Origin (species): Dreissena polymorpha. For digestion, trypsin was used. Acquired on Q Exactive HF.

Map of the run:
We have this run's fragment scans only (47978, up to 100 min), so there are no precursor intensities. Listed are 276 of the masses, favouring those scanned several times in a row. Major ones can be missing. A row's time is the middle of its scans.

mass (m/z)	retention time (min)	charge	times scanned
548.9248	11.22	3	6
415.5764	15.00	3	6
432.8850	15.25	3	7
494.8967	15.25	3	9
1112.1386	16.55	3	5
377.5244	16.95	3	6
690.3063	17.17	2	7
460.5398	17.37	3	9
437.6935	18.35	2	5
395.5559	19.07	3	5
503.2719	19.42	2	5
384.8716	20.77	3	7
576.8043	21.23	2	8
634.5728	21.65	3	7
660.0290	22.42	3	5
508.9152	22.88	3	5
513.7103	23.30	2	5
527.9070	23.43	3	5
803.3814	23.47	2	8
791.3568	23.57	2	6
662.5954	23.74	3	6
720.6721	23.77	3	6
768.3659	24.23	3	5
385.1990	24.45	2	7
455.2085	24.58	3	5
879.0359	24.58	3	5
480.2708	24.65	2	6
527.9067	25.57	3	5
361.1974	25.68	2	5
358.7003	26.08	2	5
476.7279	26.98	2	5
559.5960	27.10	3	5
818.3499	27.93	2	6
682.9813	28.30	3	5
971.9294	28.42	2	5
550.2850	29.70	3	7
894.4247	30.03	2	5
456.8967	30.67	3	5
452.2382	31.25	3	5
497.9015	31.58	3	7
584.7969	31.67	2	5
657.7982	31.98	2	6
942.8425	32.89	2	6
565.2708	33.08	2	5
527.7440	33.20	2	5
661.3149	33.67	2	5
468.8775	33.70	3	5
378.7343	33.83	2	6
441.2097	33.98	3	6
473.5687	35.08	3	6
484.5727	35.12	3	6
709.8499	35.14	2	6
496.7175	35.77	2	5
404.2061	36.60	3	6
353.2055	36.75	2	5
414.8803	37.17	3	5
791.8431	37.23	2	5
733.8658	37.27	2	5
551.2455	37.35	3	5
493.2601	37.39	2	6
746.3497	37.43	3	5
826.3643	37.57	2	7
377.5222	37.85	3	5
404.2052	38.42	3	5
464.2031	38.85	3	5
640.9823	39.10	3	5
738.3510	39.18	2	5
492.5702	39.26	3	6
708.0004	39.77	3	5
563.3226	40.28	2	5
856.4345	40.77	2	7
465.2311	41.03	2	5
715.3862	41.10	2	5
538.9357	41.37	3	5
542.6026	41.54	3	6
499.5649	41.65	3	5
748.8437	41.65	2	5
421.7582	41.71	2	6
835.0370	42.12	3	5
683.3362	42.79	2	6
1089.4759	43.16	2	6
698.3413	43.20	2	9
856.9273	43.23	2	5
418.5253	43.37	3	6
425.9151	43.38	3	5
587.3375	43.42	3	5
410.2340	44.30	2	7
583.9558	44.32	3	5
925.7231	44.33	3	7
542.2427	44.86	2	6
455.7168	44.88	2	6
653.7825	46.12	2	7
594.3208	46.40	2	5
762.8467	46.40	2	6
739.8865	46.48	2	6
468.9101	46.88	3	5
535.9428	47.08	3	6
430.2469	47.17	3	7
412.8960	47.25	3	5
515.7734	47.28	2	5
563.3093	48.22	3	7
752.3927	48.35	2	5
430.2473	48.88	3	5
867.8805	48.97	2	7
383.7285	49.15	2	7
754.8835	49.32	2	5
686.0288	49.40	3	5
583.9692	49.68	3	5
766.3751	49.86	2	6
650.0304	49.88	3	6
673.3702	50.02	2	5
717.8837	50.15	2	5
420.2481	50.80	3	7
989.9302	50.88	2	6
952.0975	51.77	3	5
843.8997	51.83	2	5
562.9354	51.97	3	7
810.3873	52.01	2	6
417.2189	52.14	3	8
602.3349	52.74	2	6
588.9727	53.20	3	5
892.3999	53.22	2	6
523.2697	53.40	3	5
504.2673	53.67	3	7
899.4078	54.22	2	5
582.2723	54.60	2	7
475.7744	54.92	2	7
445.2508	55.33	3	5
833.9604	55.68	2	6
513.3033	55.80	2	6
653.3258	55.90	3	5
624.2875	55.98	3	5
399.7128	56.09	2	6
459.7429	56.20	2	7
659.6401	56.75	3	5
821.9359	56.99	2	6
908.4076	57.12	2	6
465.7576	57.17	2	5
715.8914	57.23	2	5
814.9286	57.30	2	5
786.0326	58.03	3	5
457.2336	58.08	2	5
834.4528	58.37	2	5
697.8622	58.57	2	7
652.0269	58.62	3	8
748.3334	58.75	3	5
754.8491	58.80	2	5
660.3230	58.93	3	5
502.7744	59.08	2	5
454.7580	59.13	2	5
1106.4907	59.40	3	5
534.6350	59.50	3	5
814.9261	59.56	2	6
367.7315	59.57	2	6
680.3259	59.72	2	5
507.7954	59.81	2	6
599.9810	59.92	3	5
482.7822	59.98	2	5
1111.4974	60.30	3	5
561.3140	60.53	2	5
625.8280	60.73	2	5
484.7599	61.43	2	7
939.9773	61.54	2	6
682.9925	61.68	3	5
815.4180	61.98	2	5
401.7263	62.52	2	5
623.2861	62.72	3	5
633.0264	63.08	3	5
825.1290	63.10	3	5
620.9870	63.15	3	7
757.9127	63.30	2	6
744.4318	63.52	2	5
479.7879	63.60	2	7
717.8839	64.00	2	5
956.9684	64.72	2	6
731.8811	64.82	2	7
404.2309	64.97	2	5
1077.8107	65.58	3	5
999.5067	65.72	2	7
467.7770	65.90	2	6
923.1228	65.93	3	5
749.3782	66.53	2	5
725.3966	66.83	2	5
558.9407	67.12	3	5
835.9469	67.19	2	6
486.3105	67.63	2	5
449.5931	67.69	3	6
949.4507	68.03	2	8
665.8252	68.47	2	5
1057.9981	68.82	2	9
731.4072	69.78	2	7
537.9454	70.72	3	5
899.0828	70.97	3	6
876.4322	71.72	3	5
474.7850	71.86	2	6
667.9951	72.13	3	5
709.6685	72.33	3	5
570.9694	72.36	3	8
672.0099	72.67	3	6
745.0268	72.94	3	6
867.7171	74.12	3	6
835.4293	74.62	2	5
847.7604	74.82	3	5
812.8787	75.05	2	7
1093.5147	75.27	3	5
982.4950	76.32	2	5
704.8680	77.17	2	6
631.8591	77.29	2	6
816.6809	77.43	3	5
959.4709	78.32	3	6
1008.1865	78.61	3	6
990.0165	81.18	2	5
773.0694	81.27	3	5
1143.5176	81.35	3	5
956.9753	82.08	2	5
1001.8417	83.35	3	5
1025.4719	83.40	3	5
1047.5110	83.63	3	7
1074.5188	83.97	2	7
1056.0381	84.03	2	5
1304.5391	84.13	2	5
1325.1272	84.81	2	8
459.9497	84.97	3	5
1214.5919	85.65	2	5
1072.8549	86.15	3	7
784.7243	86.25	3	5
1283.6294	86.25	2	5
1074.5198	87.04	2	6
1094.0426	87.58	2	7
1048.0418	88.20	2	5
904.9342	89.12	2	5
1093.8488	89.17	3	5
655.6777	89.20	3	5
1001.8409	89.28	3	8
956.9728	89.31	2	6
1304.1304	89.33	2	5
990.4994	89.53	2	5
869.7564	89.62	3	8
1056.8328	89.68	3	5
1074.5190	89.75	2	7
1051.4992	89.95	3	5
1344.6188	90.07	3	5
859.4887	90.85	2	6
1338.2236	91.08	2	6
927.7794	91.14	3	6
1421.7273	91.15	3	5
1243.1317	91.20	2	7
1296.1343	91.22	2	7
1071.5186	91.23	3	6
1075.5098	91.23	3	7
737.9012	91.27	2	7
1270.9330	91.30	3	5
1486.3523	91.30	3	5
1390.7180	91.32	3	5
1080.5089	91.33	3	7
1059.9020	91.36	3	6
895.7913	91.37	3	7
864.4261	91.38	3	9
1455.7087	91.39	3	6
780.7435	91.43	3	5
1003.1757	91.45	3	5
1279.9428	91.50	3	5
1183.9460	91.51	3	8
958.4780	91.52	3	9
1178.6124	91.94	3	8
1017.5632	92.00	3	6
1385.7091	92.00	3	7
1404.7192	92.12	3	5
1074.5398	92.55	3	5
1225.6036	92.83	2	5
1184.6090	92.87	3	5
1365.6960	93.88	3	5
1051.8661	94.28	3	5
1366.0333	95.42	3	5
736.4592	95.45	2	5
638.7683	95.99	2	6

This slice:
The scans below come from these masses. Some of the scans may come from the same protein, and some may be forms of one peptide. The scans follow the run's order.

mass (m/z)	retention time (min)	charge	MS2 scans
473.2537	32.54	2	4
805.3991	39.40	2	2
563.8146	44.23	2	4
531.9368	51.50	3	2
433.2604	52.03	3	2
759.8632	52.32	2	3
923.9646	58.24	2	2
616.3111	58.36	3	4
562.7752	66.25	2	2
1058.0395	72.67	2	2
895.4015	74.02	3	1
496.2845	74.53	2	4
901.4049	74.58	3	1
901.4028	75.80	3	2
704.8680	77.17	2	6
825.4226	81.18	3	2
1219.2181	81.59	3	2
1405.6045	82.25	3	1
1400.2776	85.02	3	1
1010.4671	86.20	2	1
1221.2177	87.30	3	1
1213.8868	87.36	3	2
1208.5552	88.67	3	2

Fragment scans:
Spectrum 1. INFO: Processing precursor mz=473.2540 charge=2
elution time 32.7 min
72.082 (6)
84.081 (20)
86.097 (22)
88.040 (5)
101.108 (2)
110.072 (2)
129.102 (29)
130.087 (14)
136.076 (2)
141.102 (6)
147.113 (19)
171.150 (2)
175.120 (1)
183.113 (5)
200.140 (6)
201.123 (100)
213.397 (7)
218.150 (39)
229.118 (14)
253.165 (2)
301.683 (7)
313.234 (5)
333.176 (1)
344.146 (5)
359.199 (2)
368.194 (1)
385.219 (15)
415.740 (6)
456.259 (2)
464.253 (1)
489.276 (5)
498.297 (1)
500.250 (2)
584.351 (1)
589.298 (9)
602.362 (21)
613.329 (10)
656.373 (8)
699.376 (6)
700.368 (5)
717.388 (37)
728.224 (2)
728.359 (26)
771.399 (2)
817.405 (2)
Assigned peaks:
- y1, 147.113
- y2, 218.150
- y3, 333.176
- y4, 489.276
- y5, 602.362
- y5²⁺, 301.683
- y6, 717.388
- y6²⁺, 359.199
- y7²⁺, 415.740
- b2, 229.118
- b3, 344.146
- b5, 613.329
- b6, 728.359
- y1-H2O, 129.102
- y1-NH3, 130.087
- y2-H2O, 200.140
- y5-H2O, 584.351
- y6-H2O, 699.376
- y6-NH3, 700.368
- a1, 88.040
- a2, 201.123
- prec-H2O²⁺, 464.253
- internal DLR, 385.219
- internal LRDA, 456.259
- internal DLRD, 500.250
- imm. K-NH3, 84.081
- imm. L/I, 86.097
- imm. K, 101.108
Ranking: {"DLDLRDAK": 0.99}
From: Reelin (DPMN_131701, A0A9D4FR46)

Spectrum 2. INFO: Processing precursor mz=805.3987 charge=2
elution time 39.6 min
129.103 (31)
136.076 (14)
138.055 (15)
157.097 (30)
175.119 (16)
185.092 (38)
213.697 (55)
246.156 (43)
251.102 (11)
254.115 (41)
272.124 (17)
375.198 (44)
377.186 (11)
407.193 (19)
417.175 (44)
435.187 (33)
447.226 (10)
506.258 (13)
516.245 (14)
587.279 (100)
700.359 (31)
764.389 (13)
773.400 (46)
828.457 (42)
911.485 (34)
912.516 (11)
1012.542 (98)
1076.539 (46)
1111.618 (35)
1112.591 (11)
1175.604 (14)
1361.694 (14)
Assigned peaks:
- y1, 175.119
- y2, 246.156
- y3, 375.198
- y5, 587.279
- y6, 700.359
- y7, 828.457
- y9, 1076.539
- y10, 1175.604
- b2, 185.092
- b3, 272.124
- b4, 435.187
- y9-CH4SO, 1012.542
- b3-H2O, 254.115
- b4-H2O, 417.175
- b5-H2O, 516.245
- a2, 157.097
- a4, 407.193
- prec-CH4SO²⁺, 773.400
- internal SY, 251.102
- internal TM[Oxidation]K, 377.186
- internal PSYV, 447.226
- imm. Y, 136.076
Ranking: {"SPSYVTM[Oxidation]KLPDEAR": 0.99}
From: Reelin (DPMN_131701, A0A9D4FR46)

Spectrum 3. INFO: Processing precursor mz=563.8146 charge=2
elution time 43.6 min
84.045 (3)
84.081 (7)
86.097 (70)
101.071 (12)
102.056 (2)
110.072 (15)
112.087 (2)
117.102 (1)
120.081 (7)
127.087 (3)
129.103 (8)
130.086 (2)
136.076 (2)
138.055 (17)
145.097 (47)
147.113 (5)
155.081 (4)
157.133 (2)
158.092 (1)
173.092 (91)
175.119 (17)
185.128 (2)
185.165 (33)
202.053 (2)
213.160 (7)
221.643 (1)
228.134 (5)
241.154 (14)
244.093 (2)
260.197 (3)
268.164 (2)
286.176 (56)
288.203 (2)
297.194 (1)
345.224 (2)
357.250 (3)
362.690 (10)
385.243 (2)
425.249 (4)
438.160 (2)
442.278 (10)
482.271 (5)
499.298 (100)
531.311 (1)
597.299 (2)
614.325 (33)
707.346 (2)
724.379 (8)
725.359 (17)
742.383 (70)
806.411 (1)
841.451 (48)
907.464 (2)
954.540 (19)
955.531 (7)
Assigned peaks:
- y1, 175.119
- y2, 288.203
- y3, 345.224
- y4, 442.278
- y5, 499.298
- y6, 614.325
- y7, 742.383
- y8, 841.451
- y9, 954.540
- b2, 173.092
- b3, 286.176
- b4, 385.243
- y1-NH3, 158.092
- y4-NH3, 425.249
- y5-NH3, 482.271
- y6-NH3, 597.299
- y7-NH3, 725.359
- b2-H2O, 155.081
- b3-H2O, 268.164
- a2, 145.097
- a4, 357.250
- internal AL-CO, 157.133
- internal AL, 185.128
- internal LV-CO, 185.165
- internal LV, 213.160
- internal VQ, 228.134
- internal QN[Deamidated], 244.093
- imm. Q-NH3, 84.045
- imm. L/I, 86.097
- imm. Q, 101.071
- imm. R-NH3, 112.087
Ranking: {"TALVQN[Deamidated]GPGLR": 0.99}
From: Reelin (DPMN_131701, A0A9D4FR46)

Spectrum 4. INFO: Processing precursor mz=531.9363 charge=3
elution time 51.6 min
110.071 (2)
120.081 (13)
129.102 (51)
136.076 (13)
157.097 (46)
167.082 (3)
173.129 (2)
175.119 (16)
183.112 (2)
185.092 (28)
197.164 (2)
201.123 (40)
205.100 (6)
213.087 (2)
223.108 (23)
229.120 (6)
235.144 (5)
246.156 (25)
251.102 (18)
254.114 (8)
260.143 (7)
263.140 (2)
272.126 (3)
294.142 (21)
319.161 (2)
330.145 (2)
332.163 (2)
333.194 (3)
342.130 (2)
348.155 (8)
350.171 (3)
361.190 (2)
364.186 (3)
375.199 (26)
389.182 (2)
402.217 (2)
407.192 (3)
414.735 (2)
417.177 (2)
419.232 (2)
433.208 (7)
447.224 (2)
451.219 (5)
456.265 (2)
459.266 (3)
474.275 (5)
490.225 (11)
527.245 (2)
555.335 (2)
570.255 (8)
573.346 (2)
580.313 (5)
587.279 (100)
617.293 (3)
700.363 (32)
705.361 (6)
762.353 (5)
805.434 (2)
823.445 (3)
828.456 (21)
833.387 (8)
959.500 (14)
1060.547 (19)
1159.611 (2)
Relative to scan 2, the neutral mass is about 16.00 Da lighter. Recurring here: that scan's b2, b3, y1, y2, y3, y5, y6 and y7. Shifted by that mass: scan 2's y9 to 1060.547, y10 to 1159.611.
Assigned peaks:
- y1, 175.119
- y2, 246.156
- y3, 375.199
- y4, 490.225
- y5, 587.279
- y5²⁺, 294.142
- y6, 700.363
- y7, 828.456
- y7²⁺, 414.735
- y8, 959.500
- y9, 1060.547
- y10, 1159.611
- y10²⁺, 580.313
- y12²⁺, 705.361
- b2, 185.092
- b3, 272.126
- y5-NH3, 570.255
- b2-H2O, 167.082
- b3-H2O, 254.114
- b4-H2O, 417.177
- b6-H2O, 617.293
- a2, 157.097
- internal VT-CO, 173.129
- internal VT-H2O, 183.112
- internal VT, 201.123
- internal PD, 213.087
- internal SY-CO, 223.108
- internal YV-CO, 235.144
- internal SY, 251.102
- internal MK, 260.143
- internal YV, 263.140
- internal PSY-H2O, 330.145
- internal VTM, 332.163
- internal PDE, 342.130
- internal PSY, 348.155
- internal SYV, 350.171
- internal TMK, 361.190
- internal YVT, 364.186
- internal PSYV, 447.224
- internal SYVT, 451.219
- internal TMKL, 474.275
- imm. Y, 136.076
Ranking: {"SPSYVTMKLPDEAR": 0.99}
From: Reelin (DPMN_131701, A0A9D4FR46)

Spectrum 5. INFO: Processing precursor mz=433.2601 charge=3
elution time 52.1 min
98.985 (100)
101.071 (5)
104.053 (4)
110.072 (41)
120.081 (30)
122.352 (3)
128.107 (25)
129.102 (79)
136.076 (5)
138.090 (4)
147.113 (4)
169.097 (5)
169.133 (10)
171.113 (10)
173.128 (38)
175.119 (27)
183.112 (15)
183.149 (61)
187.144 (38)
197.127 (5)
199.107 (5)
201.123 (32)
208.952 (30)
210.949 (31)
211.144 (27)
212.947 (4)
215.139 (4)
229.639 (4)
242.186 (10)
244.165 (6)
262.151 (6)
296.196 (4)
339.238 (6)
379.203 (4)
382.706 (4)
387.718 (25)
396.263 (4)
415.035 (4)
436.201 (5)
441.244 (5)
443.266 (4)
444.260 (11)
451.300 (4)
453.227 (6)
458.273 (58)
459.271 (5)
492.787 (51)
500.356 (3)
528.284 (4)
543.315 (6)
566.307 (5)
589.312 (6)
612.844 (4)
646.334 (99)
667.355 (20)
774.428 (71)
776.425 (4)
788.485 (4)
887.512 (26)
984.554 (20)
Assigned peaks:
- y1, 175.119
- y2, 262.151
- y4, 458.273
- y4²⁺, 229.639
- y5, 589.312
- y6, 646.334
- y7, 774.428
- y7²⁺, 387.718
- y8, 887.512
- y8²⁺, 444.260
- y9²⁺, 492.787
- b2, 201.123
- y4-NH3, 441.244
- y7-NH3²⁺, 379.203
- b2-H2O, 183.112
- b3-H2O, 296.196
- a2, 173.128
- internal PV-CO, 169.133
- internal IP-CO, 183.149
- internal TI-CO, 187.144
- internal PV, 197.127
- internal IP, 211.144
- internal TI, 215.139
- internal LK, 242.186
- internal PLK, 339.238
- internal PLKG, 396.263
- imm. M, 104.053
Ranking: {"VTIPLKGMPVSR": 0.99}
From: Reelin (DPMN_131701, A0A9D4FR46)

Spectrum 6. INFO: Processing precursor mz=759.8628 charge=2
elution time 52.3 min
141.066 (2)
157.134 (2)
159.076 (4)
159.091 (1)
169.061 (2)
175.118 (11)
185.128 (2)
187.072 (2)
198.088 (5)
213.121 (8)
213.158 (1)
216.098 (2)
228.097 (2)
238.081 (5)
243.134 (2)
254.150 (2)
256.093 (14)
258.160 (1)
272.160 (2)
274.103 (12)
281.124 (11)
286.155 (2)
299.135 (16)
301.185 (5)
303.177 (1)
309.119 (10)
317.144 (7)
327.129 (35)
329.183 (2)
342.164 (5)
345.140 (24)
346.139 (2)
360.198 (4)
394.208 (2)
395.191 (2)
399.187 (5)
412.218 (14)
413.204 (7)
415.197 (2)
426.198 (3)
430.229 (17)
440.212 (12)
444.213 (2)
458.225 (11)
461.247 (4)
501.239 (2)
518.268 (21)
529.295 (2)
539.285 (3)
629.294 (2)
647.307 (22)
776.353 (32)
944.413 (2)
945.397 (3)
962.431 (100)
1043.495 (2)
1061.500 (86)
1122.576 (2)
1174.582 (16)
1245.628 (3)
Assigned peaks:
- y1, 175.118
- y2, 303.177
- y3, 360.198
- y4, 461.247
- y5, 518.268
- y6, 647.307
- y7, 776.353
- y8, 962.431
- y9, 1061.500
- y10, 1174.582
- y11, 1245.628
- b2, 187.072
- b3, 274.103
- b4, 345.140
- b5, 458.225
- y5-NH3, 501.239
- y6-H2O, 629.294
- y8-H2O, 944.413
- y8-NH3, 945.397
- y9-H2O, 1043.495
- b2-H2O, 169.061
- b3-H2O, 256.093
- b4-H2O, 327.129
- b5-H2O, 440.212
- b6-H2O, 539.285
- a2, 159.076
- a4, 317.144
- a5, 430.229
- internal AI-CO, 157.134
- internal AI, 185.128
- internal GSA-H2O, 198.088
- internal IV, 213.158
- internal GSA, 216.098
- internal SAI-H2O, 254.150
- internal VW-CO, 258.160
- internal SAI, 272.160
- internal VW, 286.155
- internal GSAI, 329.183
- internal VWE, 415.197
- imm. W, 159.091
Ranking: {"EGSAIVWEEGTGQR": 0.99}
From: Reelin (DPMN_131701, A0A9D4FR46)

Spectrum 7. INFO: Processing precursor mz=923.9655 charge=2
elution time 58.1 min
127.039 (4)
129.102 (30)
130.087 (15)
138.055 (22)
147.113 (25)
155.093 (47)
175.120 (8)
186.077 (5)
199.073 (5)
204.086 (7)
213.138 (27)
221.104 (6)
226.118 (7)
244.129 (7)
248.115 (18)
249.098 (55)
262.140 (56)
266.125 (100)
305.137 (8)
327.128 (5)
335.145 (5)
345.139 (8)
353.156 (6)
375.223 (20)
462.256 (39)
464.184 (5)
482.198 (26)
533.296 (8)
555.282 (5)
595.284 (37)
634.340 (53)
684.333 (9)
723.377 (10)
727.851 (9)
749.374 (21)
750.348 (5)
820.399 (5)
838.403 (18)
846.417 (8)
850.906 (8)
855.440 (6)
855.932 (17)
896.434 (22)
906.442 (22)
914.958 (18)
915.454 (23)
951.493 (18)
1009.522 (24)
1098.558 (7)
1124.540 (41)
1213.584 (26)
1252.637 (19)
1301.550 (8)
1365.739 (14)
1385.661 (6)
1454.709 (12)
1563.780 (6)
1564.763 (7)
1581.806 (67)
Assigned peaks:
- y1, 147.113
- y2, 262.140
- y3, 375.223
- y4, 462.256
- y5, 533.296
- y6, 634.340
- y7, 749.374
- y8, 896.434
- y9, 1009.522
- y10, 1124.540
- y11, 1252.637
- y12, 1365.739
- y14, 1581.806
- y15²⁺, 855.440
- b2, 266.125
- b3, 353.156
- b4, 482.198
- b5, 595.284
- b6, 723.377
- b7, 838.403
- b8, 951.493
- b9, 1098.558
- b10, 1213.584
- b12, 1385.661
- b15²⁺, 850.906
- y1-H2O, 129.102
- y1-NH3, 130.087
- y2-H2O, 244.129
- y14-H2O, 1563.780
- y14-NH3, 1564.763
- y15-H2O²⁺, 846.417
- b2-H2O, 248.115
- b2-NH3, 249.098
- b3-H2O, 335.145
- b4-H2O, 464.184
- b7-H2O, 820.399
- b12-H2O²⁺, 684.333
- b13-H2O, 1454.709
- b13-H2O²⁺, 727.851
- prec-H2O²⁺, 914.958
- prec-NH3²⁺, 915.454
- internal QSE-H2O, 327.128
- internal QSE, 345.139
Ranking: {"HQSELKDIFDTASIDK": 0.99}
From: Reelin (DPMN_131701, A0A9D4FR46)

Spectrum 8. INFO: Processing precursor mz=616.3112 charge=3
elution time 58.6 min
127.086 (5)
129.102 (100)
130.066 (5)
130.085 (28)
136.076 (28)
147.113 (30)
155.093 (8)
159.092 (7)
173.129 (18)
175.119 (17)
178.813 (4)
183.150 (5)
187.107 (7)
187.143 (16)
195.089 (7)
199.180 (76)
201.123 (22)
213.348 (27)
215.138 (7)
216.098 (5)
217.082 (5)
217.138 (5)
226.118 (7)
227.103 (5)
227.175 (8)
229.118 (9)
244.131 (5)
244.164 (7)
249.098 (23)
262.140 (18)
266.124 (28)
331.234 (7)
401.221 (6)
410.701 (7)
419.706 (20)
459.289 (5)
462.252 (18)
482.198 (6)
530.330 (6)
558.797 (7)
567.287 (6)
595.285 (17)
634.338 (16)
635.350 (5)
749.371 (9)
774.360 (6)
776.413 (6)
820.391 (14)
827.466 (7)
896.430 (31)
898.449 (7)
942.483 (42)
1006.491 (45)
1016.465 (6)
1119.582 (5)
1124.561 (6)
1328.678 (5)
The same neutral mass as scan 7, at another charge. Shared peaks include scan 7's b5, y1, y2, y4, y6, y7, y8 and y10.
Assigned peaks:
- y1, 147.113
- y2, 262.140
- y4, 462.252
- y6, 634.338
- y7, 749.371
- y8, 896.430
- y10, 1124.561
- b2, 266.124
- b4, 482.198
- b5, 595.285
- b7²⁺, 419.706
- y1-H2O, 129.102
- y1-NH3, 130.085
- y2-H2O, 244.131
- b2-NH3, 249.098
- b7-H2O, 820.391
- b7-H2O²⁺, 410.701
- a5, 567.287
Ranking: {"HQSELKDIFDTASIDK": 0.99}
From: Reelin (DPMN_131701, A0A9D4FR46)

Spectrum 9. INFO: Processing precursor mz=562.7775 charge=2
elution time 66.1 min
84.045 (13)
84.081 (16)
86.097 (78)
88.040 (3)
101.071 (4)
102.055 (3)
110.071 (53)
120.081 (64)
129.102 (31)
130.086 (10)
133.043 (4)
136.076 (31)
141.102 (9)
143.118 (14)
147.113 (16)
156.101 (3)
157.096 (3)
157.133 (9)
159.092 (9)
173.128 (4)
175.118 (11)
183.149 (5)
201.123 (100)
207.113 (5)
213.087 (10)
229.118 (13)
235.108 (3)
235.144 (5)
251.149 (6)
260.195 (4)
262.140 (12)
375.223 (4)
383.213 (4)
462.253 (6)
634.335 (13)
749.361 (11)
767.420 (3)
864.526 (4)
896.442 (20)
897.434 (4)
Compared with scan 8, the neutral mass is about 722.37 Da lighter. Recurring here: scan 8's y1, y2, y4, y6, y7 and y8.
Assigned peaks:
- y1, 147.113
- y2, 262.140
- y3, 375.223
- y4, 462.253
- y6, 634.335
- y7, 749.361
- y8, 896.442
- b2, 229.118
- y1-H2O, 129.102
- y1-NH3, 130.086
- a1, 88.040
- a2, 201.123
- imm. K-NH3, 84.081
- imm. L/I, 86.097
- imm. F, 120.081
Ranking: {"DIFDTASIDK": 0.99}
From: Reelin (DPMN_131701, A0A9D4FR46)

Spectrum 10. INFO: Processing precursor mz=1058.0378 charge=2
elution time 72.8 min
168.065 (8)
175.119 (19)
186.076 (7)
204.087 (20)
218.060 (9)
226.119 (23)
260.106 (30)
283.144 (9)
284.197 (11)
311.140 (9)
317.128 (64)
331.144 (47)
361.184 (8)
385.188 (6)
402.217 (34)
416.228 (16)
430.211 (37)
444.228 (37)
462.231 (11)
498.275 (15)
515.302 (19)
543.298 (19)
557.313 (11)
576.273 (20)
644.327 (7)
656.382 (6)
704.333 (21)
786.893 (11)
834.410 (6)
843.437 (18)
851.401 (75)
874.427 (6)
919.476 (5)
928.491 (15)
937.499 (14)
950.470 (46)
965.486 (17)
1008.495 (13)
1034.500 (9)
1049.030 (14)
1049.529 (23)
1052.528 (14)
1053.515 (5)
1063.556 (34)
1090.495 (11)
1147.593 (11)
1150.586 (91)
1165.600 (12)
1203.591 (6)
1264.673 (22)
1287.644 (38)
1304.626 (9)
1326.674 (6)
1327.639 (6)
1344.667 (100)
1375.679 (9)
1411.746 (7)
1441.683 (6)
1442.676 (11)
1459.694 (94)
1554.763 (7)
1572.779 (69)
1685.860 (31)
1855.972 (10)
Assigned peaks:
- y1, 175.119
- y3, 361.184
- y4, 462.231
- y5, 576.273
- y6, 704.333
- y7, 851.401
- y8, 950.470
- y9, 1063.556
- y10, 1150.586
- y11, 1287.644
- y11²⁺, 644.327
- y12, 1344.667
- y13, 1459.694
- y14, 1572.779
- y14²⁺, 786.893
- y15, 1685.860
- y15²⁺, 843.437
- y17, 1855.972
- y17²⁺, 928.491
- y18²⁺, 1008.495
- b2, 260.106
- b3, 317.128
- b4, 430.211
- b5, 543.298
- b6, 656.382
- b9, 965.486
- b10, 1052.528
- b11, 1165.600
- b12, 1264.673
- b13, 1411.746
- y12-NH3, 1327.639
- y13-H2O, 1441.683
- y13-NH3, 1442.676
- y14-H2O, 1554.763
- y17-H2O²⁺, 919.476
- b10-H2O, 1034.500
- b11-H2O, 1147.593
- a4, 402.217
- a5, 515.302
- a9, 937.499
- prec-H2O²⁺, 1049.030
- prec-NH3²⁺, 1049.529
- internal C[Carbamidomethyl]G, 218.060
- internal GLL, 284.197
- internal C[Carbamidomethyl]GL, 331.144
- internal C[Carbamidomethyl]GLL, 444.228
Ranking: {"VC[Carbamidomethyl]GLLLDGHSLVFQNTGER": 0.99}
From: Reelin (DPMN_131701, A0A9D4FR46)
Looks chimeric with: FYVNSEATLTDTELDGSPR (2+), giving b2 311.140, y4 416.228, y8 874.427, y10 1090.495, y11 1203.591, y12 1304.626, y13 1375.679

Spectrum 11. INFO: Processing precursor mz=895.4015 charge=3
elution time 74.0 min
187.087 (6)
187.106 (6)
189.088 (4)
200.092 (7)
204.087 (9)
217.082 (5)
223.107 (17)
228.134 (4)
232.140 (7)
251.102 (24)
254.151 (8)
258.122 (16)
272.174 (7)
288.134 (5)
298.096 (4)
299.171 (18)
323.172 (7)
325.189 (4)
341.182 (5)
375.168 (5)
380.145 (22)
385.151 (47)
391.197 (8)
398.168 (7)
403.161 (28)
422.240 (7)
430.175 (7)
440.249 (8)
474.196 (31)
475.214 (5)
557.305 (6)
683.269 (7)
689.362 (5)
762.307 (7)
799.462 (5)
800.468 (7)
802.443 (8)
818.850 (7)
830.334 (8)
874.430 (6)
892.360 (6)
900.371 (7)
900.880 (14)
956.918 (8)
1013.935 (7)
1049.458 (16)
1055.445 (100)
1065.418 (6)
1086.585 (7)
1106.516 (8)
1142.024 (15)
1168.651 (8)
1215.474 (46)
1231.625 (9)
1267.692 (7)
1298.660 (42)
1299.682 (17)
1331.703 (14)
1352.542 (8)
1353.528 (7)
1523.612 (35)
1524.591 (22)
Assigned peaks:
- y2, 232.140
- y6, 683.269
- y7, 830.334
- y9, 1055.445
- y10, 1215.474
- y11, 1352.542
- y13, 1523.612
- y13²⁺, 762.307
- y14²⁺, 818.850
- y15²⁺, 900.371
- y16²⁺, 956.918
- y17²⁺, 1013.935
- y18²⁺, 1049.458
- b2, 217.082
- b3, 403.161
- b4, 474.196
- b3-H2O, 385.151
- a2, 189.088
- a3, 375.168
- internal NL, 228.134
- internal WA, 258.122
- internal TW, 288.134
- internal HC[Carbamidomethyl], 298.096
- internal LAN, 299.171
- internal NLY, 391.197
- y15²⁺ 13C, 900.880
Ranking: {"DTWALANLYIGNHC[Carbamidomethyl]PQFC[Carbamidomethyl]N[Ammonia-loss]GHGR": 0.70, "other": 0.30}
From: Reelin (DPMN_131701, A0A9D4FR46), if the peptide is right

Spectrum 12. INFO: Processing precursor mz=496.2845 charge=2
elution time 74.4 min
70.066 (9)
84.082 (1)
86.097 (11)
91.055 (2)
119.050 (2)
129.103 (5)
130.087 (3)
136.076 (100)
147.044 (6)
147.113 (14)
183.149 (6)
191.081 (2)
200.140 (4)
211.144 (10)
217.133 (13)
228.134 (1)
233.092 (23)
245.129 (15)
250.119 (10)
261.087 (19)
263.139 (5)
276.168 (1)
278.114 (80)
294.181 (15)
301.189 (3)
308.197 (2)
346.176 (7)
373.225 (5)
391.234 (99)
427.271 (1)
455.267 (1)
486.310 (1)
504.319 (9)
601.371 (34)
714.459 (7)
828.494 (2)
Assigned peaks:
- y1, 147.113
- y2, 294.181
- y3, 391.234
- y4, 504.319
- y5, 601.371
- y5²⁺, 301.189
- y6, 714.459
- y7, 828.494
- b2, 278.114
- y1-H2O, 129.103
- y1-NH3, 130.087
- y2-H2O, 276.168
- y3-H2O, 373.225
- y4-H2O, 486.310
- b2-NH3, 261.087
- a2, 250.119
- internal IP-CO, 183.149
- internal NI-CO, 200.140
- internal IP, 211.144
- internal PF-CO, 217.133
- internal NI, 228.134
- internal PF, 245.129
- internal PLP, 308.197
- internal PLPF, 455.267
- imm. P, 70.066
- imm. K-NH3, 84.082
- imm. L/I, 86.097
- imm. Y, 136.076
Ranking: {"YNIPLPFK": 0.99}
From: Reelin (DPMN_131701, A0A9D4FR46)

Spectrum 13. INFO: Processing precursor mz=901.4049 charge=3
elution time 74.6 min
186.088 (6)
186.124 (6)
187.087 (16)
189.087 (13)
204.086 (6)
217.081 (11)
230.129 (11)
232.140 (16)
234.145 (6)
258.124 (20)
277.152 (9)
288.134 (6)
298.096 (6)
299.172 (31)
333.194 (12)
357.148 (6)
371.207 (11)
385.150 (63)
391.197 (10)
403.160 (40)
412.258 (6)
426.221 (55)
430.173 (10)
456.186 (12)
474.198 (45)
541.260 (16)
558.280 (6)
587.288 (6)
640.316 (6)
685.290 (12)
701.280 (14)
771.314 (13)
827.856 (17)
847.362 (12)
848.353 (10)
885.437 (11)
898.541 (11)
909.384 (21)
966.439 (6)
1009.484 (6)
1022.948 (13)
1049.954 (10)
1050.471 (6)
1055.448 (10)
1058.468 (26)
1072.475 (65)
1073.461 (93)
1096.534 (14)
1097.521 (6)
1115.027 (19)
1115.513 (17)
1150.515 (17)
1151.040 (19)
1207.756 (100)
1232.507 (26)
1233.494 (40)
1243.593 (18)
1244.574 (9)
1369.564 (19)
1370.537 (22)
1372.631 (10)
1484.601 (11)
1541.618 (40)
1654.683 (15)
Assigned peaks:
- y2, 232.140
- y4, 426.221
- y6, 701.280
- y7, 848.353
- y9, 1073.461
- y10, 1233.494
- y11, 1370.537
- y12, 1484.601
- y13, 1541.618
- y13²⁺, 771.314
- y14, 1654.683
- y14²⁺, 827.856
- y15²⁺, 909.384
- y17²⁺, 1022.948
- y18²⁺, 1058.468
- y19²⁺, 1115.027
- y20²⁺, 1150.515
- b2, 217.081
- b3, 403.160
- b4, 474.198
- b5, 587.288
- b8, 885.437
- y18-NH3²⁺, 1049.954
- b3-H2O, 385.150
- b4-H2O, 456.186
- b6-H2O, 640.316
- b18-H2O²⁺, 1072.475
- a2, 189.087
- internal AN, 186.088
- internal WA-CO, 230.129
- internal WA, 258.124
- internal TW, 288.134
- internal HC[Carbamidomethyl], 298.096
- internal LAN, 299.172
- internal WAL, 371.207
- internal NLY, 391.197
- internal LANL, 412.258
Ranking: {"DTWALANLYIGNHC[Carbamidomethyl]PQFC[Carbamidomethyl]N[Deamidated]GHGR": 0.80, "DTWALANLYIGN[Deamidated]HC[Carbamidomethyl]PQFC[Carbamidomethyl]NGHGR": 0.20}
Too few site-determining ions to place the modification firmly.
From: Reelin (DPMN_131701, A0A9D4FR46)

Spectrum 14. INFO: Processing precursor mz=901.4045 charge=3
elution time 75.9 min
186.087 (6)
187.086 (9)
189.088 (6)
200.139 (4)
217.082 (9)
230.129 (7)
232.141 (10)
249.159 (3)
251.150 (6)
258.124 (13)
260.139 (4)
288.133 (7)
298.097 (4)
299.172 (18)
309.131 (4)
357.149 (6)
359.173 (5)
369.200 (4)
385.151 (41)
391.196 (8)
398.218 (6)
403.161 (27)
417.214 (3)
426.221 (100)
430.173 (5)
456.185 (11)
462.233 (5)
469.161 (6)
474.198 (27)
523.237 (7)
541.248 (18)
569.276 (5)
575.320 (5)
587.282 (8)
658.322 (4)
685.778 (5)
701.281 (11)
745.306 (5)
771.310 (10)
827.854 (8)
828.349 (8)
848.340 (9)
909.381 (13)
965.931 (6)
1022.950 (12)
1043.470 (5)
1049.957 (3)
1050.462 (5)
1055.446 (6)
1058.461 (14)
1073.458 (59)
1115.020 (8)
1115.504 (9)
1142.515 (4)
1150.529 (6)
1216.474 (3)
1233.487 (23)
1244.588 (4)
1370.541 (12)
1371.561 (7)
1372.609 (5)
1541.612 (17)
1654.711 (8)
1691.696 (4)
Assigned peaks:
- y2, 232.141
- y3, 369.200
- y4, 426.221
- y5, 541.248
- y6, 701.281
- y7, 848.340
- y9, 1073.458
- y10, 1233.487
- y11, 1370.541
- y11²⁺, 685.778
- y13, 1541.612
- y13²⁺, 771.310
- y14, 1654.711
- y14²⁺, 827.854
- y15²⁺, 909.381
- y16²⁺, 965.931
- y17²⁺, 1022.950
- y18²⁺, 1058.461
- y19²⁺, 1115.020
- y20²⁺, 1150.529
- b2, 217.082
- b3, 403.161
- b4, 474.198
- b5, 587.282
- b6, 658.322
- y10-NH3, 1216.474
- y18-NH3²⁺, 1049.957
- b3-H2O, 385.151
- b4-H2O, 456.185
- b5-H2O, 569.276
- a2, 189.088
- internal AN, 186.087
- internal WA-CO, 230.129
- internal WA, 258.124
- internal TW-CO, 260.139
- internal TW, 288.133
- internal HC[Carbamidomethyl], 298.097
- internal LAN, 299.172
- internal GNH, 309.131
- internal TWA, 359.173
- internal NLY, 391.196
- internal ANLY, 462.233
- internal GNHC[Carbamidomethyl], 469.161
- y14²⁺ 13C, 828.349
- y18-NH3²⁺ 13C, 1050.462
Ranking: {"DTWALANLYIGNHC[Carbamidomethyl]PQFC[Carbamidomethyl]N[Deamidated]GHGR": 0.99}
From: Reelin (DPMN_131701, A0A9D4FR46)

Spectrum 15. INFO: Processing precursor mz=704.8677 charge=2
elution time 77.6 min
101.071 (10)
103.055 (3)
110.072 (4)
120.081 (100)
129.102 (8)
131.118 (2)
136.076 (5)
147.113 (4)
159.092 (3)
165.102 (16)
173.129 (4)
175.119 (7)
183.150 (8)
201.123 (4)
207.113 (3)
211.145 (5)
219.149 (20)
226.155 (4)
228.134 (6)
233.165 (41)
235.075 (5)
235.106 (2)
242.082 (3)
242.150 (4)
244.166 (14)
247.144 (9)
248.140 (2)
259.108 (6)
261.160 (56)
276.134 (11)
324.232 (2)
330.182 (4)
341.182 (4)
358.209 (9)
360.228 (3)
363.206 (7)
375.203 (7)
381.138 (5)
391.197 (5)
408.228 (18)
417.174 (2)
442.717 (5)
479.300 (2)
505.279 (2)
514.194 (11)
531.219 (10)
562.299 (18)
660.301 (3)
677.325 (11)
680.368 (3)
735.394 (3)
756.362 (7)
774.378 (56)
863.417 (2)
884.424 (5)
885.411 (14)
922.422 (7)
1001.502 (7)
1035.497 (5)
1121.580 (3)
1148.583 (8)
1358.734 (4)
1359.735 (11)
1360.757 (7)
Assigned peaks:
- y1, 147.113
- y2, 244.166
- y3, 358.209
- y4, 505.279
- y5, 562.299
- y6, 677.325
- y7, 774.378
- y9, 1001.502
- y10, 1148.583
- b2, 261.160
- b3, 408.228
- y1-H2O, 129.102
- y2-H2O, 226.155
- y3-NH3, 341.182
- y6-NH3, 660.301
- y7-H2O, 756.362
- y8-H2O, 884.424
- y8-NH3, 885.411
- y8-H2O²⁺, 442.717
- a2, 233.165
- internal FV-CO, 219.149
- internal VQ, 228.134
- internal FV, 247.144
- internal LFV, 360.228
- internal FVQ, 375.203
- internal PDGF, 417.174
- internal PDGFN, 531.219
- imm. Q, 101.071
- imm. F, 120.081
Ranking: {"FLFVQPDGFNPK": 0.99}
From: Reelin (DPMN_131701, A0A9D4FR46)

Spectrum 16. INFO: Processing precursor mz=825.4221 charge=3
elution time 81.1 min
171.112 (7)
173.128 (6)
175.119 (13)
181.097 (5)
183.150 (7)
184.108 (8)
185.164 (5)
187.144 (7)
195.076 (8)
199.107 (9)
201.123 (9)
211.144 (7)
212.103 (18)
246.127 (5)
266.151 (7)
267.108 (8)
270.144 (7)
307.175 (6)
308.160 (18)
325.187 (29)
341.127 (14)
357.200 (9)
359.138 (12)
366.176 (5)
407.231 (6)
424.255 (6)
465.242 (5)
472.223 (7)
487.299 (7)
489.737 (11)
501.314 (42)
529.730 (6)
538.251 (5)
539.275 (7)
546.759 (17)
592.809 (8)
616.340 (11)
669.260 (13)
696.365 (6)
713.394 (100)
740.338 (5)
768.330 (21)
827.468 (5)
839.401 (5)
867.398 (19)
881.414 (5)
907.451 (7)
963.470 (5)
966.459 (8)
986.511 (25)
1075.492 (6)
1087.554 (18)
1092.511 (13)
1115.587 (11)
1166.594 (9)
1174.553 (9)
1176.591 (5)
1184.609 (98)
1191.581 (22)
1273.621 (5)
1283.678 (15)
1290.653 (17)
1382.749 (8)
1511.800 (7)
Assigned peaks:
- y1, 175.119
- y4, 501.314
- y5, 616.340
- y6, 713.394
- y6²⁺, 357.200
- y8, 986.511
- y9, 1087.554
- y10, 1184.609
- y10²⁺, 592.809
- y11, 1283.678
- y12, 1382.749
- y13, 1511.800
- b2, 212.103
- b3, 325.187
- b4, 424.255
- b8, 963.470
- b9, 1092.511
- b9²⁺, 546.759
- b10, 1191.581
- b11, 1290.653
- y6-NH3, 696.365
- y10-H2O, 1166.594
- b2-NH3, 195.076
- b3-H2O, 307.175
- b3-NH3, 308.160
- b4-NH3, 407.231
- b9-NH3, 1075.492
- b9-NH3²⁺, 538.251
- b10-NH3, 1174.553
- b11-NH3, 1273.621
- a2, 184.108
- internal PT-CO, 171.112
- internal PT-H2O, 181.097
- internal PL-CO, 183.150
- internal PT, 199.107
- internal PL, 211.144
- internal HE, 267.108
- internal PTC[Carbamidomethyl]-H2O, 341.127
- internal PTC[Carbamidomethyl], 359.138
- internal HEV, 366.176
- internal PTC[Carbamidomethyl]L, 472.223
Ranking: {"NPLVDTWHEVVPTC[Carbamidomethyl]LPDVNLR": 0.99}
From: Reelin (DPMN_131701, A0A9D4FR46)

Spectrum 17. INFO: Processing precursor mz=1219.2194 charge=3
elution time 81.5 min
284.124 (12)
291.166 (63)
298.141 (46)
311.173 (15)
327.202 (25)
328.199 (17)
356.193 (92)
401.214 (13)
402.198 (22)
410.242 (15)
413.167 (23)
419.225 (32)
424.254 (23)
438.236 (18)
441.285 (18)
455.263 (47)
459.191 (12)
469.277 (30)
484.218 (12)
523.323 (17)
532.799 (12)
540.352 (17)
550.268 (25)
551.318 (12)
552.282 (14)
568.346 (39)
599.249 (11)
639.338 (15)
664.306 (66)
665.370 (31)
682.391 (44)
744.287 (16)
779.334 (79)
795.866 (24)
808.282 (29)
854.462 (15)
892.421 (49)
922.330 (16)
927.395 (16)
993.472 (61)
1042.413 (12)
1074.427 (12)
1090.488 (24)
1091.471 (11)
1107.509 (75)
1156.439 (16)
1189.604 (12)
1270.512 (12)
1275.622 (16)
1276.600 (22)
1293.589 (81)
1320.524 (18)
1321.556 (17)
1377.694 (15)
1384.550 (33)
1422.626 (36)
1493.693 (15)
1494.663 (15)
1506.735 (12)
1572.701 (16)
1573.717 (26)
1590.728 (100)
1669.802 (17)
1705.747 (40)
Assigned peaks:
- y3, 291.166
- y4, 419.225
- y5, 550.268
- y6, 664.306
- y7, 779.334
- y8, 892.421
- y9, 993.472
- y10, 1107.509
- y11, 1293.589
- y12, 1422.626
- y14, 1590.728
- y14²⁺, 795.866
- y15, 1705.747
- b4, 356.193
- b5, 469.277
- b6, 568.346
- b7, 682.391
- y4-H2O, 401.214
- y4-NH3, 402.198
- y10-NH3, 1090.488
- y14-H2O, 1572.701
- y14-NH3, 1573.717
- b6-NH3, 551.318
- b7-NH3, 665.370
- a4, 328.199
- a5, 441.285
- a6, 540.352
- internal DPA, 284.124
- internal PAE, 298.141
- internal VNP, 311.173
- internal IVN, 327.202
- internal DPAE, 413.167
- internal IVNP, 424.254
- internal QIVN, 455.263
- internal PDVM[Oxidation], 459.191
- internal PAEW, 484.218
Ranking: {"IGGQIVNPDVM[Oxidation]M[Oxidation]SDFSGGIDPAEWNTLDNMQSGK": 0.99}
From: Reelin (DPMN_131701, A0A9D4FR46)

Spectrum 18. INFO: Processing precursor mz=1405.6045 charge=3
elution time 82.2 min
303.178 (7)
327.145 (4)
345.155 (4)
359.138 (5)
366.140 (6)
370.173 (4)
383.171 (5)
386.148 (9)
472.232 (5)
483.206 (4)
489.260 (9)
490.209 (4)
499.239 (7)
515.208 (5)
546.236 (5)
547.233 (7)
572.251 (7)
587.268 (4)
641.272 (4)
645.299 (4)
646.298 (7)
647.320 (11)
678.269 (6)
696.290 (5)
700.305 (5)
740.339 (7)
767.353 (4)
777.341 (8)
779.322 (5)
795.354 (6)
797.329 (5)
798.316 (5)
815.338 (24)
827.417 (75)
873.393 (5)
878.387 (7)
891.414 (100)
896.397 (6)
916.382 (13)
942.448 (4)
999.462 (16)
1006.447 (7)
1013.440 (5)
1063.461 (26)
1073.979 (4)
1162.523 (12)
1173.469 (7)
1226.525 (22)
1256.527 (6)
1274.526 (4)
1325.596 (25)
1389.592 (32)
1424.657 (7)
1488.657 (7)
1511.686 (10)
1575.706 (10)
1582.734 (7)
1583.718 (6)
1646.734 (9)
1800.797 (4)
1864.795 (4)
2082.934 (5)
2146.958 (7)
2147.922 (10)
Assigned peaks:
- y2, 303.178
- y3, 489.260
- y5, 647.320
- y7, 891.414
- y8, 1006.447
- y9, 1063.461
- y10, 1226.525
- y11, 1389.592
- y12, 1488.657
- y13, 1575.706
- y14, 1646.734
- y16, 1864.795
- y20, 2146.958
- y20²⁺, 1073.979
- b6, 696.290
- b7, 795.354
- b8, 896.397
- y3-NH3, 472.232
- y7-CH4SO, 827.417
- y7-H2O, 873.393
- y8-CH4SO, 942.448
- y9-CH4SO, 999.462
- y10-CH4SO, 1162.523
- y11-CH4SO, 1325.596
- y12-CH4SO, 1424.657
- y13-CH4SO, 1511.686
- y14-CH4SO, 1582.734
- y14-NH3²⁺, 815.338
- y16-CH4SO, 1800.797
- y20-CH4SO, 2082.934
- b5-H2O, 515.208
- b6-H2O, 678.269
- b7-H2O, 777.341
- b8-H2O, 878.387
- b19-H2O, 2147.922
- a7, 767.353
- internal SWA-H2O, 327.145
- internal SWA, 345.155
- internal PTC[Carbamidomethyl], 359.138
- internal PGGAS, 370.173
- internal PQC[Carbamidomethyl], 386.148
Ranking: {"GMSWAYVTPQC[Carbamidomethyl]LSNDPTC[Carbamidomethyl]PGGASMASVYYGDPM[Oxidation]GTWQR": 0.90}
From: Reelin (DPMN_131701, A0A9D4FR46)

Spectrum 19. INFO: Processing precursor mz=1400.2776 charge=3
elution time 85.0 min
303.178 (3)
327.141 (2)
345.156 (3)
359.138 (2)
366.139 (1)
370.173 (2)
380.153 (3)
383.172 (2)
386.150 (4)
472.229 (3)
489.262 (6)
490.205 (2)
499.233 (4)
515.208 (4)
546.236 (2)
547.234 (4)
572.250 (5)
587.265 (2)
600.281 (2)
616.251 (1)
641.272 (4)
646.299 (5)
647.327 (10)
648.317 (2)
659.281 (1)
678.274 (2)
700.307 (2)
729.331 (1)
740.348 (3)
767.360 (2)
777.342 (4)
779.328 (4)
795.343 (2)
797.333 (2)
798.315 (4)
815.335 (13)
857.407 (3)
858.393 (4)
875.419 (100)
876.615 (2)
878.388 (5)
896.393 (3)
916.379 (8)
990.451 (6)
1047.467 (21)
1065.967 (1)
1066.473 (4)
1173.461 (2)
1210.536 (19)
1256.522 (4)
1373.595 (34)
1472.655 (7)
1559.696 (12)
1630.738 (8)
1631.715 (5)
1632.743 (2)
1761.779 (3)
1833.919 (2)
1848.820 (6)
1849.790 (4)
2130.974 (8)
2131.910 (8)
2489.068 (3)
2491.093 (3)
Relative to scan 18, this peptide measures about 15.98 Da lighter. Recurring here: that scan's b7, b8, y2, y3 and y5. Shifted by that mass: that scan's y7 to 875.419, y8 to 990.451, y9 to 1047.467, y10 to 1210.536, y11 to 1373.595.
Assigned peaks:
- y2, 303.178
- y3, 489.262
- y5, 647.327
- y7, 875.419
- y8, 990.451
- y9, 1047.467
- y10, 1210.536
- y11, 1373.595
- y12, 1472.655
- y13, 1559.696
- y14, 1630.738
- y15, 1761.779
- y16, 1848.820
- y20, 2130.974
- y20²⁺, 1065.967
- y23, 2489.068
- b7, 795.343
- b8, 896.393
- y3-NH3, 472.229
- y7-H2O, 857.407
- y7-NH3, 858.393
- y16-NH3²⁺, 916.379
- b5-H2O, 515.208
- b6-H2O, 678.274
- b7-H2O, 777.342
- b8-H2O, 878.388
- a7, 767.360
- internal SWA, 345.156
- internal PTC[Carbamidomethyl], 359.138
- internal PGGAS, 370.173
- internal PQC[Carbamidomethyl], 386.150
- internal PQC[Carbamidomethyl]L, 499.233
- internal PQC[Carbamidomethyl]LSN, 700.307
Ranking: {"GMSWAYVTPQC[Carbamidomethyl]LSNDPTC[Carbamidomethyl]PGGASMASVYYGDPMGTWQR": 0.90}
From: Reelin (DPMN_131701, A0A9D4FR46)

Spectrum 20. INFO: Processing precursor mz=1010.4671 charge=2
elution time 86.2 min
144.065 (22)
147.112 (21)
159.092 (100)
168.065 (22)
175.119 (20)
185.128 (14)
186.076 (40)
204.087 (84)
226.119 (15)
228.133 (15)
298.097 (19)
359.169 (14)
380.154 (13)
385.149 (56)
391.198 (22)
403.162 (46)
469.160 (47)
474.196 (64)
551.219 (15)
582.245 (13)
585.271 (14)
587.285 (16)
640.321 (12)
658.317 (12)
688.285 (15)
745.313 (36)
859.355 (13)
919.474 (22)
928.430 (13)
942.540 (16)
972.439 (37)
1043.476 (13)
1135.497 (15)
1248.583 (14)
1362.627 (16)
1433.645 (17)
Against scan 14, the neutral mass is about 682.27 Da lighter. The peaks in common include that scan's b3, b4, b5 and b6. Moved by the same mass: that scan's y10 to 551.219 (y4 here), y11 to 688.285 (y5 here), y13 to 859.355 (y7 here), y14 to 972.439 (y8 here).
Assigned peaks:
- y3, 391.198
- y4, 551.219
- y5, 688.285
- y7, 859.355
- y8, 972.439
- y9, 1135.497
- y10, 1248.583
- y11, 1362.627
- y12, 1433.645
- b3, 403.162
- b4, 474.196
- b5, 587.285
- b6, 658.317
- b3-H2O, 385.149
- b6-H2O, 640.321
- internal AL, 185.128
- internal PQ, 226.119
- internal NL, 228.133
- internal HC[Carbamidomethyl], 298.097
- internal TWA, 359.169
- internal GNHC[Carbamidomethyl], 469.160
- imm. W, 159.092
Ranking: {"DTWALANLYIGNHC[Carbamidomethyl]PQF": 0.90}
From: Reelin (DPMN_131701, A0A9D4FR46)

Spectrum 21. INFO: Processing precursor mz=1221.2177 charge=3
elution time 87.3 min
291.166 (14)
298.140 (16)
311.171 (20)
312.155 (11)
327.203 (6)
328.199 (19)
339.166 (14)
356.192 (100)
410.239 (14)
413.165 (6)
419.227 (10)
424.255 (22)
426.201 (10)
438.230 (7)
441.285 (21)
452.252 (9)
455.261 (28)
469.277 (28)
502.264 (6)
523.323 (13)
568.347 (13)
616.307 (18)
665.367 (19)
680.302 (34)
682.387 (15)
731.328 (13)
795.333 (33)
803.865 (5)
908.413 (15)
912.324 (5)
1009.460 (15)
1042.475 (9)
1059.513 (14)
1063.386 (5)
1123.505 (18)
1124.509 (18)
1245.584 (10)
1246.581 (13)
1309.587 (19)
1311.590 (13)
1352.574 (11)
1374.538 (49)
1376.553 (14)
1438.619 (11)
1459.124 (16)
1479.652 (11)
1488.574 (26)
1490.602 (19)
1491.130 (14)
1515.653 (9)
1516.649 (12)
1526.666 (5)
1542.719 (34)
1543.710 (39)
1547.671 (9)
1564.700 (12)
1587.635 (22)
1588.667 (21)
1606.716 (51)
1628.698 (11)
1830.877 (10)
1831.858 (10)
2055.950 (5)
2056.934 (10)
Assigned peaks:
- y3, 291.166
- y4, 419.227
- y6, 680.302
- y7, 795.333
- y8, 908.413
- y9, 1009.460
- y10, 1123.505
- y11, 1309.587
- y12, 1438.619
- y14, 1606.716
- y14²⁺, 803.865
- y27²⁺, 1490.602
- b4, 356.192
- b5, 469.277
- b6, 568.347
- b7, 682.387
- b14, 1479.652
- y5-CH4SO, 502.264
- y6-CH4SO, 616.307
- y7-CH4SO, 731.328
- y10-CH4SO, 1059.513
- y11-CH4SO, 1245.584
- y14-CH4SO, 1542.719
- y29-NH3²⁺, 1588.667
- b4-NH3, 339.166
- b5-NH3, 452.252
- b7-NH3, 665.367
- a4, 328.199
- a5, 441.285
- internal PAE, 298.140
- internal VNP, 311.171
- internal PDV, 312.155
- internal IVN, 327.203
- internal DPAE, 413.165
- internal IVNP, 424.255
- internal VNPD, 426.201
- internal QIVN, 455.261
- y10 13C, 1124.509
- y11-CH4SO 13C, 1246.581
- y14-CH4SO 13C, 1543.710
Ranking: {"IGGQIVNPDVMMSDFSGGIDPAEWNTLDNM[Oxidation]QSGK with a sodium ion in place of a proton (+21.982 Da) (unlocalised)": 0.40, "other": 0.60}
From: Reelin (DPMN_131701, A0A9D4FR46), if the peptide is right

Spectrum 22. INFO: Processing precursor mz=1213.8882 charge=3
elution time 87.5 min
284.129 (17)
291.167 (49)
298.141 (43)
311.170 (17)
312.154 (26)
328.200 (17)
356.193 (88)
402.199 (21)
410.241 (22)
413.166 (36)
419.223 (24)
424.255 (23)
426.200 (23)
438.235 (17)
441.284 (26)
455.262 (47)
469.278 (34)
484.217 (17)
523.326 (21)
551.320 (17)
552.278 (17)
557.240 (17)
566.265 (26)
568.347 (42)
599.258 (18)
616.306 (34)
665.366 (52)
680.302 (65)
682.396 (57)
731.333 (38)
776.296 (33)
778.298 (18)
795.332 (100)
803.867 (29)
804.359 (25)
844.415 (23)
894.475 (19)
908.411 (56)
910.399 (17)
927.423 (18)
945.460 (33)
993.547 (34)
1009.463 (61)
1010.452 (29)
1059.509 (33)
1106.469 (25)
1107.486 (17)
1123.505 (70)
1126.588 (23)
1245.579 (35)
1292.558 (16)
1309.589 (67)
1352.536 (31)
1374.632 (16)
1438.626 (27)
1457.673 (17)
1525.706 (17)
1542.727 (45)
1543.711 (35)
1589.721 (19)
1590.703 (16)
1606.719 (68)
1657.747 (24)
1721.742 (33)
Against scan 17, the neutral mass is about 15.99 Da lighter. Recurring here: that scan's b4, b5, b6, b7, y3 and y4.
Assigned peaks:
- y3, 291.167
- y4, 419.223
- y5, 566.265
- y6, 680.302
- y7, 795.332
- y8, 908.411
- y9, 1009.463
- y10, 1123.505
- y11, 1309.589
- y12, 1438.626
- y14, 1606.719
- y14²⁺, 803.867
- y15, 1721.742
- b4, 356.193
- b5, 469.278
- b6, 568.347
- b7, 682.396
- b9, 894.475
- b10, 993.547
- b14, 1457.673
- y4-NH3, 402.199
- y6-CH4SO, 616.306
- y7-CH4SO, 731.333
- y7-NH3, 778.298
- y8-CH4SO, 844.415
- y9-CH4SO, 945.460
- y10-CH4SO, 1059.509
- y10-NH3, 1106.469
- y11-NH3, 1292.558
- y12-CH4SO, 1374.632
- y14-CH4SO, 1542.727
- y15-CH4SO, 1657.747
- b6-NH3, 551.320
- b7-NH3, 665.366
- a4, 328.200
- a5, 441.284
- internal PAE, 298.141
- internal VNP, 311.170
- internal PDV, 312.154
- internal DPAE, 413.166
- internal IVNP, 424.255
- internal VNPD, 426.200
- internal QIVN, 455.262
- internal PAEW, 484.217
Ranking: {"IGGQIVNPDVMMSDFSGGIDPAEWNTLDNM[Oxidation]QSGK": 0.99}
From: Reelin (DPMN_131701, A0A9D4FR46)

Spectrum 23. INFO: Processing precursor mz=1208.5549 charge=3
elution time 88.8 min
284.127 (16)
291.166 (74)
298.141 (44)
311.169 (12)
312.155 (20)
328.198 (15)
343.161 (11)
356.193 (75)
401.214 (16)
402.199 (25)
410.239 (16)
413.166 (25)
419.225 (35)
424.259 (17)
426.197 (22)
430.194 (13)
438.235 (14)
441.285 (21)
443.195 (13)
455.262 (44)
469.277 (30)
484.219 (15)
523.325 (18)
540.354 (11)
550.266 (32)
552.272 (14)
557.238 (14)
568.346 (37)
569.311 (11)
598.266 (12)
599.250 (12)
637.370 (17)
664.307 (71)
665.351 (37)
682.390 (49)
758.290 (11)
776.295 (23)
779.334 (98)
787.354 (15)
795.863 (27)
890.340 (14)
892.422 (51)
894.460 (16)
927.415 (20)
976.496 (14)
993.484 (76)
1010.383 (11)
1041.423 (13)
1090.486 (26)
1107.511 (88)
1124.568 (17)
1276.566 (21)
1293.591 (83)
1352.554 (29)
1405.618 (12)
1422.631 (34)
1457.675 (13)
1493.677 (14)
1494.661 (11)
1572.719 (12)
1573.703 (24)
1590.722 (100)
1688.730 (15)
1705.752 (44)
Against scan 22, this peptide measures about 16.00 Da lighter. Recurring here: that scan's b4, b5, b6, b7, b9, b14, y3 and y4. Moved by the same mass: that scan's y5 to 550.266, y6 to 664.307, y7 to 779.334, y8 to 892.422, y10 to 1107.511.
Assigned peaks:
- y3, 291.166
- y4, 419.225
- y5, 550.266
- y6, 664.307
- y7, 779.334
- y8, 892.422
- y10, 1107.511
- y11, 1293.591
- y12, 1422.631
- y13, 1493.677
- y14, 1590.722
- y14²⁺, 795.863
- y15, 1705.752
- b4, 356.193
- b5, 469.277
- b6, 568.346
- b7, 682.390
- b9, 894.460
- b11, 1124.568
- b14, 1457.675
- y4-H2O, 401.214
- y4-NH3, 402.199
- y10-NH3, 1090.486
- y11-NH3, 1276.566
- y12-NH3, 1405.618
- y14-H2O, 1572.719
- y14-NH3, 1573.703
- y14-NH3²⁺, 787.354
- y15-NH3, 1688.730
- a4, 328.198
- a5, 441.285
- a6, 540.354
- internal PAE, 298.141
- internal VNP, 311.169
- internal PDV, 312.155
- internal LDN, 343.161
- internal DPAE, 413.166
- internal IVNP, 424.259
- internal VNPD, 426.197
- internal PDVM, 443.195
- internal QIVN, 455.262
- internal PAEW, 484.219
- internal PAEWN, 598.266
Ranking: {"IGGQIVNPDVMMSDFSGGIDPAEWNTLDNMQSGK": 0.99}
From: Reelin (DPMN_131701, A0A9D4FR46)

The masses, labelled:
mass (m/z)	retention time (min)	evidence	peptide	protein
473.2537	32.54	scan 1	DLDLRDAK	Reelin (A0A9D4FR46)
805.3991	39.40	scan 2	SPSYVTM[Oxidation]KLPDEAR	Reelin (A0A9D4FR46)
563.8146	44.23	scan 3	TALVQN[Deamidated]GPGLR	Reelin (A0A9D4FR46)
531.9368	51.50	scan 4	SPSYVTMKLPDEAR	Reelin (A0A9D4FR46)
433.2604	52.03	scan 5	VTIPLKGMPVSR	Reelin (A0A9D4FR46)
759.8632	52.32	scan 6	EGSAIVWEEGTGQR	Reelin (A0A9D4FR46)
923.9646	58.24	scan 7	HQSELKDIFDTASIDK	Reelin (A0A9D4FR46)
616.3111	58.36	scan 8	HQSELKDIFDTASIDK	Reelin (A0A9D4FR46)
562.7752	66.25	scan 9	DIFDTASIDK	Reelin (A0A9D4FR46)
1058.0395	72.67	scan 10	VC[Carbamidomethyl]GLLLDGHSLVFQNTGER	Reelin (A0A9D4FR46)
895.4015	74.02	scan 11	DTWALANLYIGNHC[Carbamidomethyl]PQFC[Carbamidomethyl]N[Ammonia-loss]GHGR (uncertain)	Reelin (A0A9D4FR46), if the peptide is right
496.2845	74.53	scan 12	YNIPLPFK	Reelin (A0A9D4FR46)
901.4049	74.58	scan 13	DTWALANLYIGNHC[Carbamidomethyl]PQFC[Carbamidomethyl]N[Deamidated]GHGR (site uncertain)	Reelin (A0A9D4FR46)
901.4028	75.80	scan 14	DTWALANLYIGNHC[Carbamidomethyl]PQFC[Carbamidomethyl]N[Deamidated]GHGR	Reelin (A0A9D4FR46)
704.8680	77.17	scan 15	FLFVQPDGFNPK	Reelin (A0A9D4FR46)
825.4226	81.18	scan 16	NPLVDTWHEVVPTC[Carbamidomethyl]LPDVNLR	Reelin (A0A9D4FR46)
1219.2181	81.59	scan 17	IGGQIVNPDVM[Oxidation]M[Oxidation]SDFSGGIDPAEWNTLDNMQSGK	Reelin (A0A9D4FR46)
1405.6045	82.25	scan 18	GMSWAYVTPQC[Carbamidomethyl]LSNDPTC[Carbamidomethyl]PGGASMASVYYGDPM[Oxidation]GTWQR	Reelin (A0A9D4FR46)
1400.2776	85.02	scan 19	GMSWAYVTPQC[Carbamidomethyl]LSNDPTC[Carbamidomethyl]PGGASMASVYYGDPMGTWQR	Reelin (A0A9D4FR46)
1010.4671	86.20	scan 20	DTWALANLYIGNHC[Carbamidomethyl]PQF	Reelin (A0A9D4FR46)
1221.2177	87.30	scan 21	IGGQIVNPDVMMSDFSGGIDPAEWNTLDNM[Oxidation]QSGK plus a sodium ion in place of a proton (+21.982 Da), site not determined (only a guess)	Reelin (A0A9D4FR46), if the peptide is right
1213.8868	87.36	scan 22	IGGQIVNPDVMMSDFSGGIDPAEWNTLDNM[Oxidation]QSGK	Reelin (A0A9D4FR46)
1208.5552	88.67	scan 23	IGGQIVNPDVMMSDFSGGIDPAEWNTLDNMQSGK	Reelin (A0A9D4FR46)

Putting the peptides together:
- Scans 1, 2, 3, 4, 5, 6, 7, 8, 9, 10, 12, 13, 14, 15, 16, 17, 18, 19, 20, 22 and 23: 15 peptides of Reelin (DPMN_131701, A0A9D4FR46). These scans cover residues 1016-1034, 1266-1273, 1281-1315, 1441-1454, 1482-1515, 1576-1625, 1725-1740, 1762-1772, 1778-1785, 1921-1934 and 1977-1997 of its 2271 residues. Scans 11 and 21 may belong here too.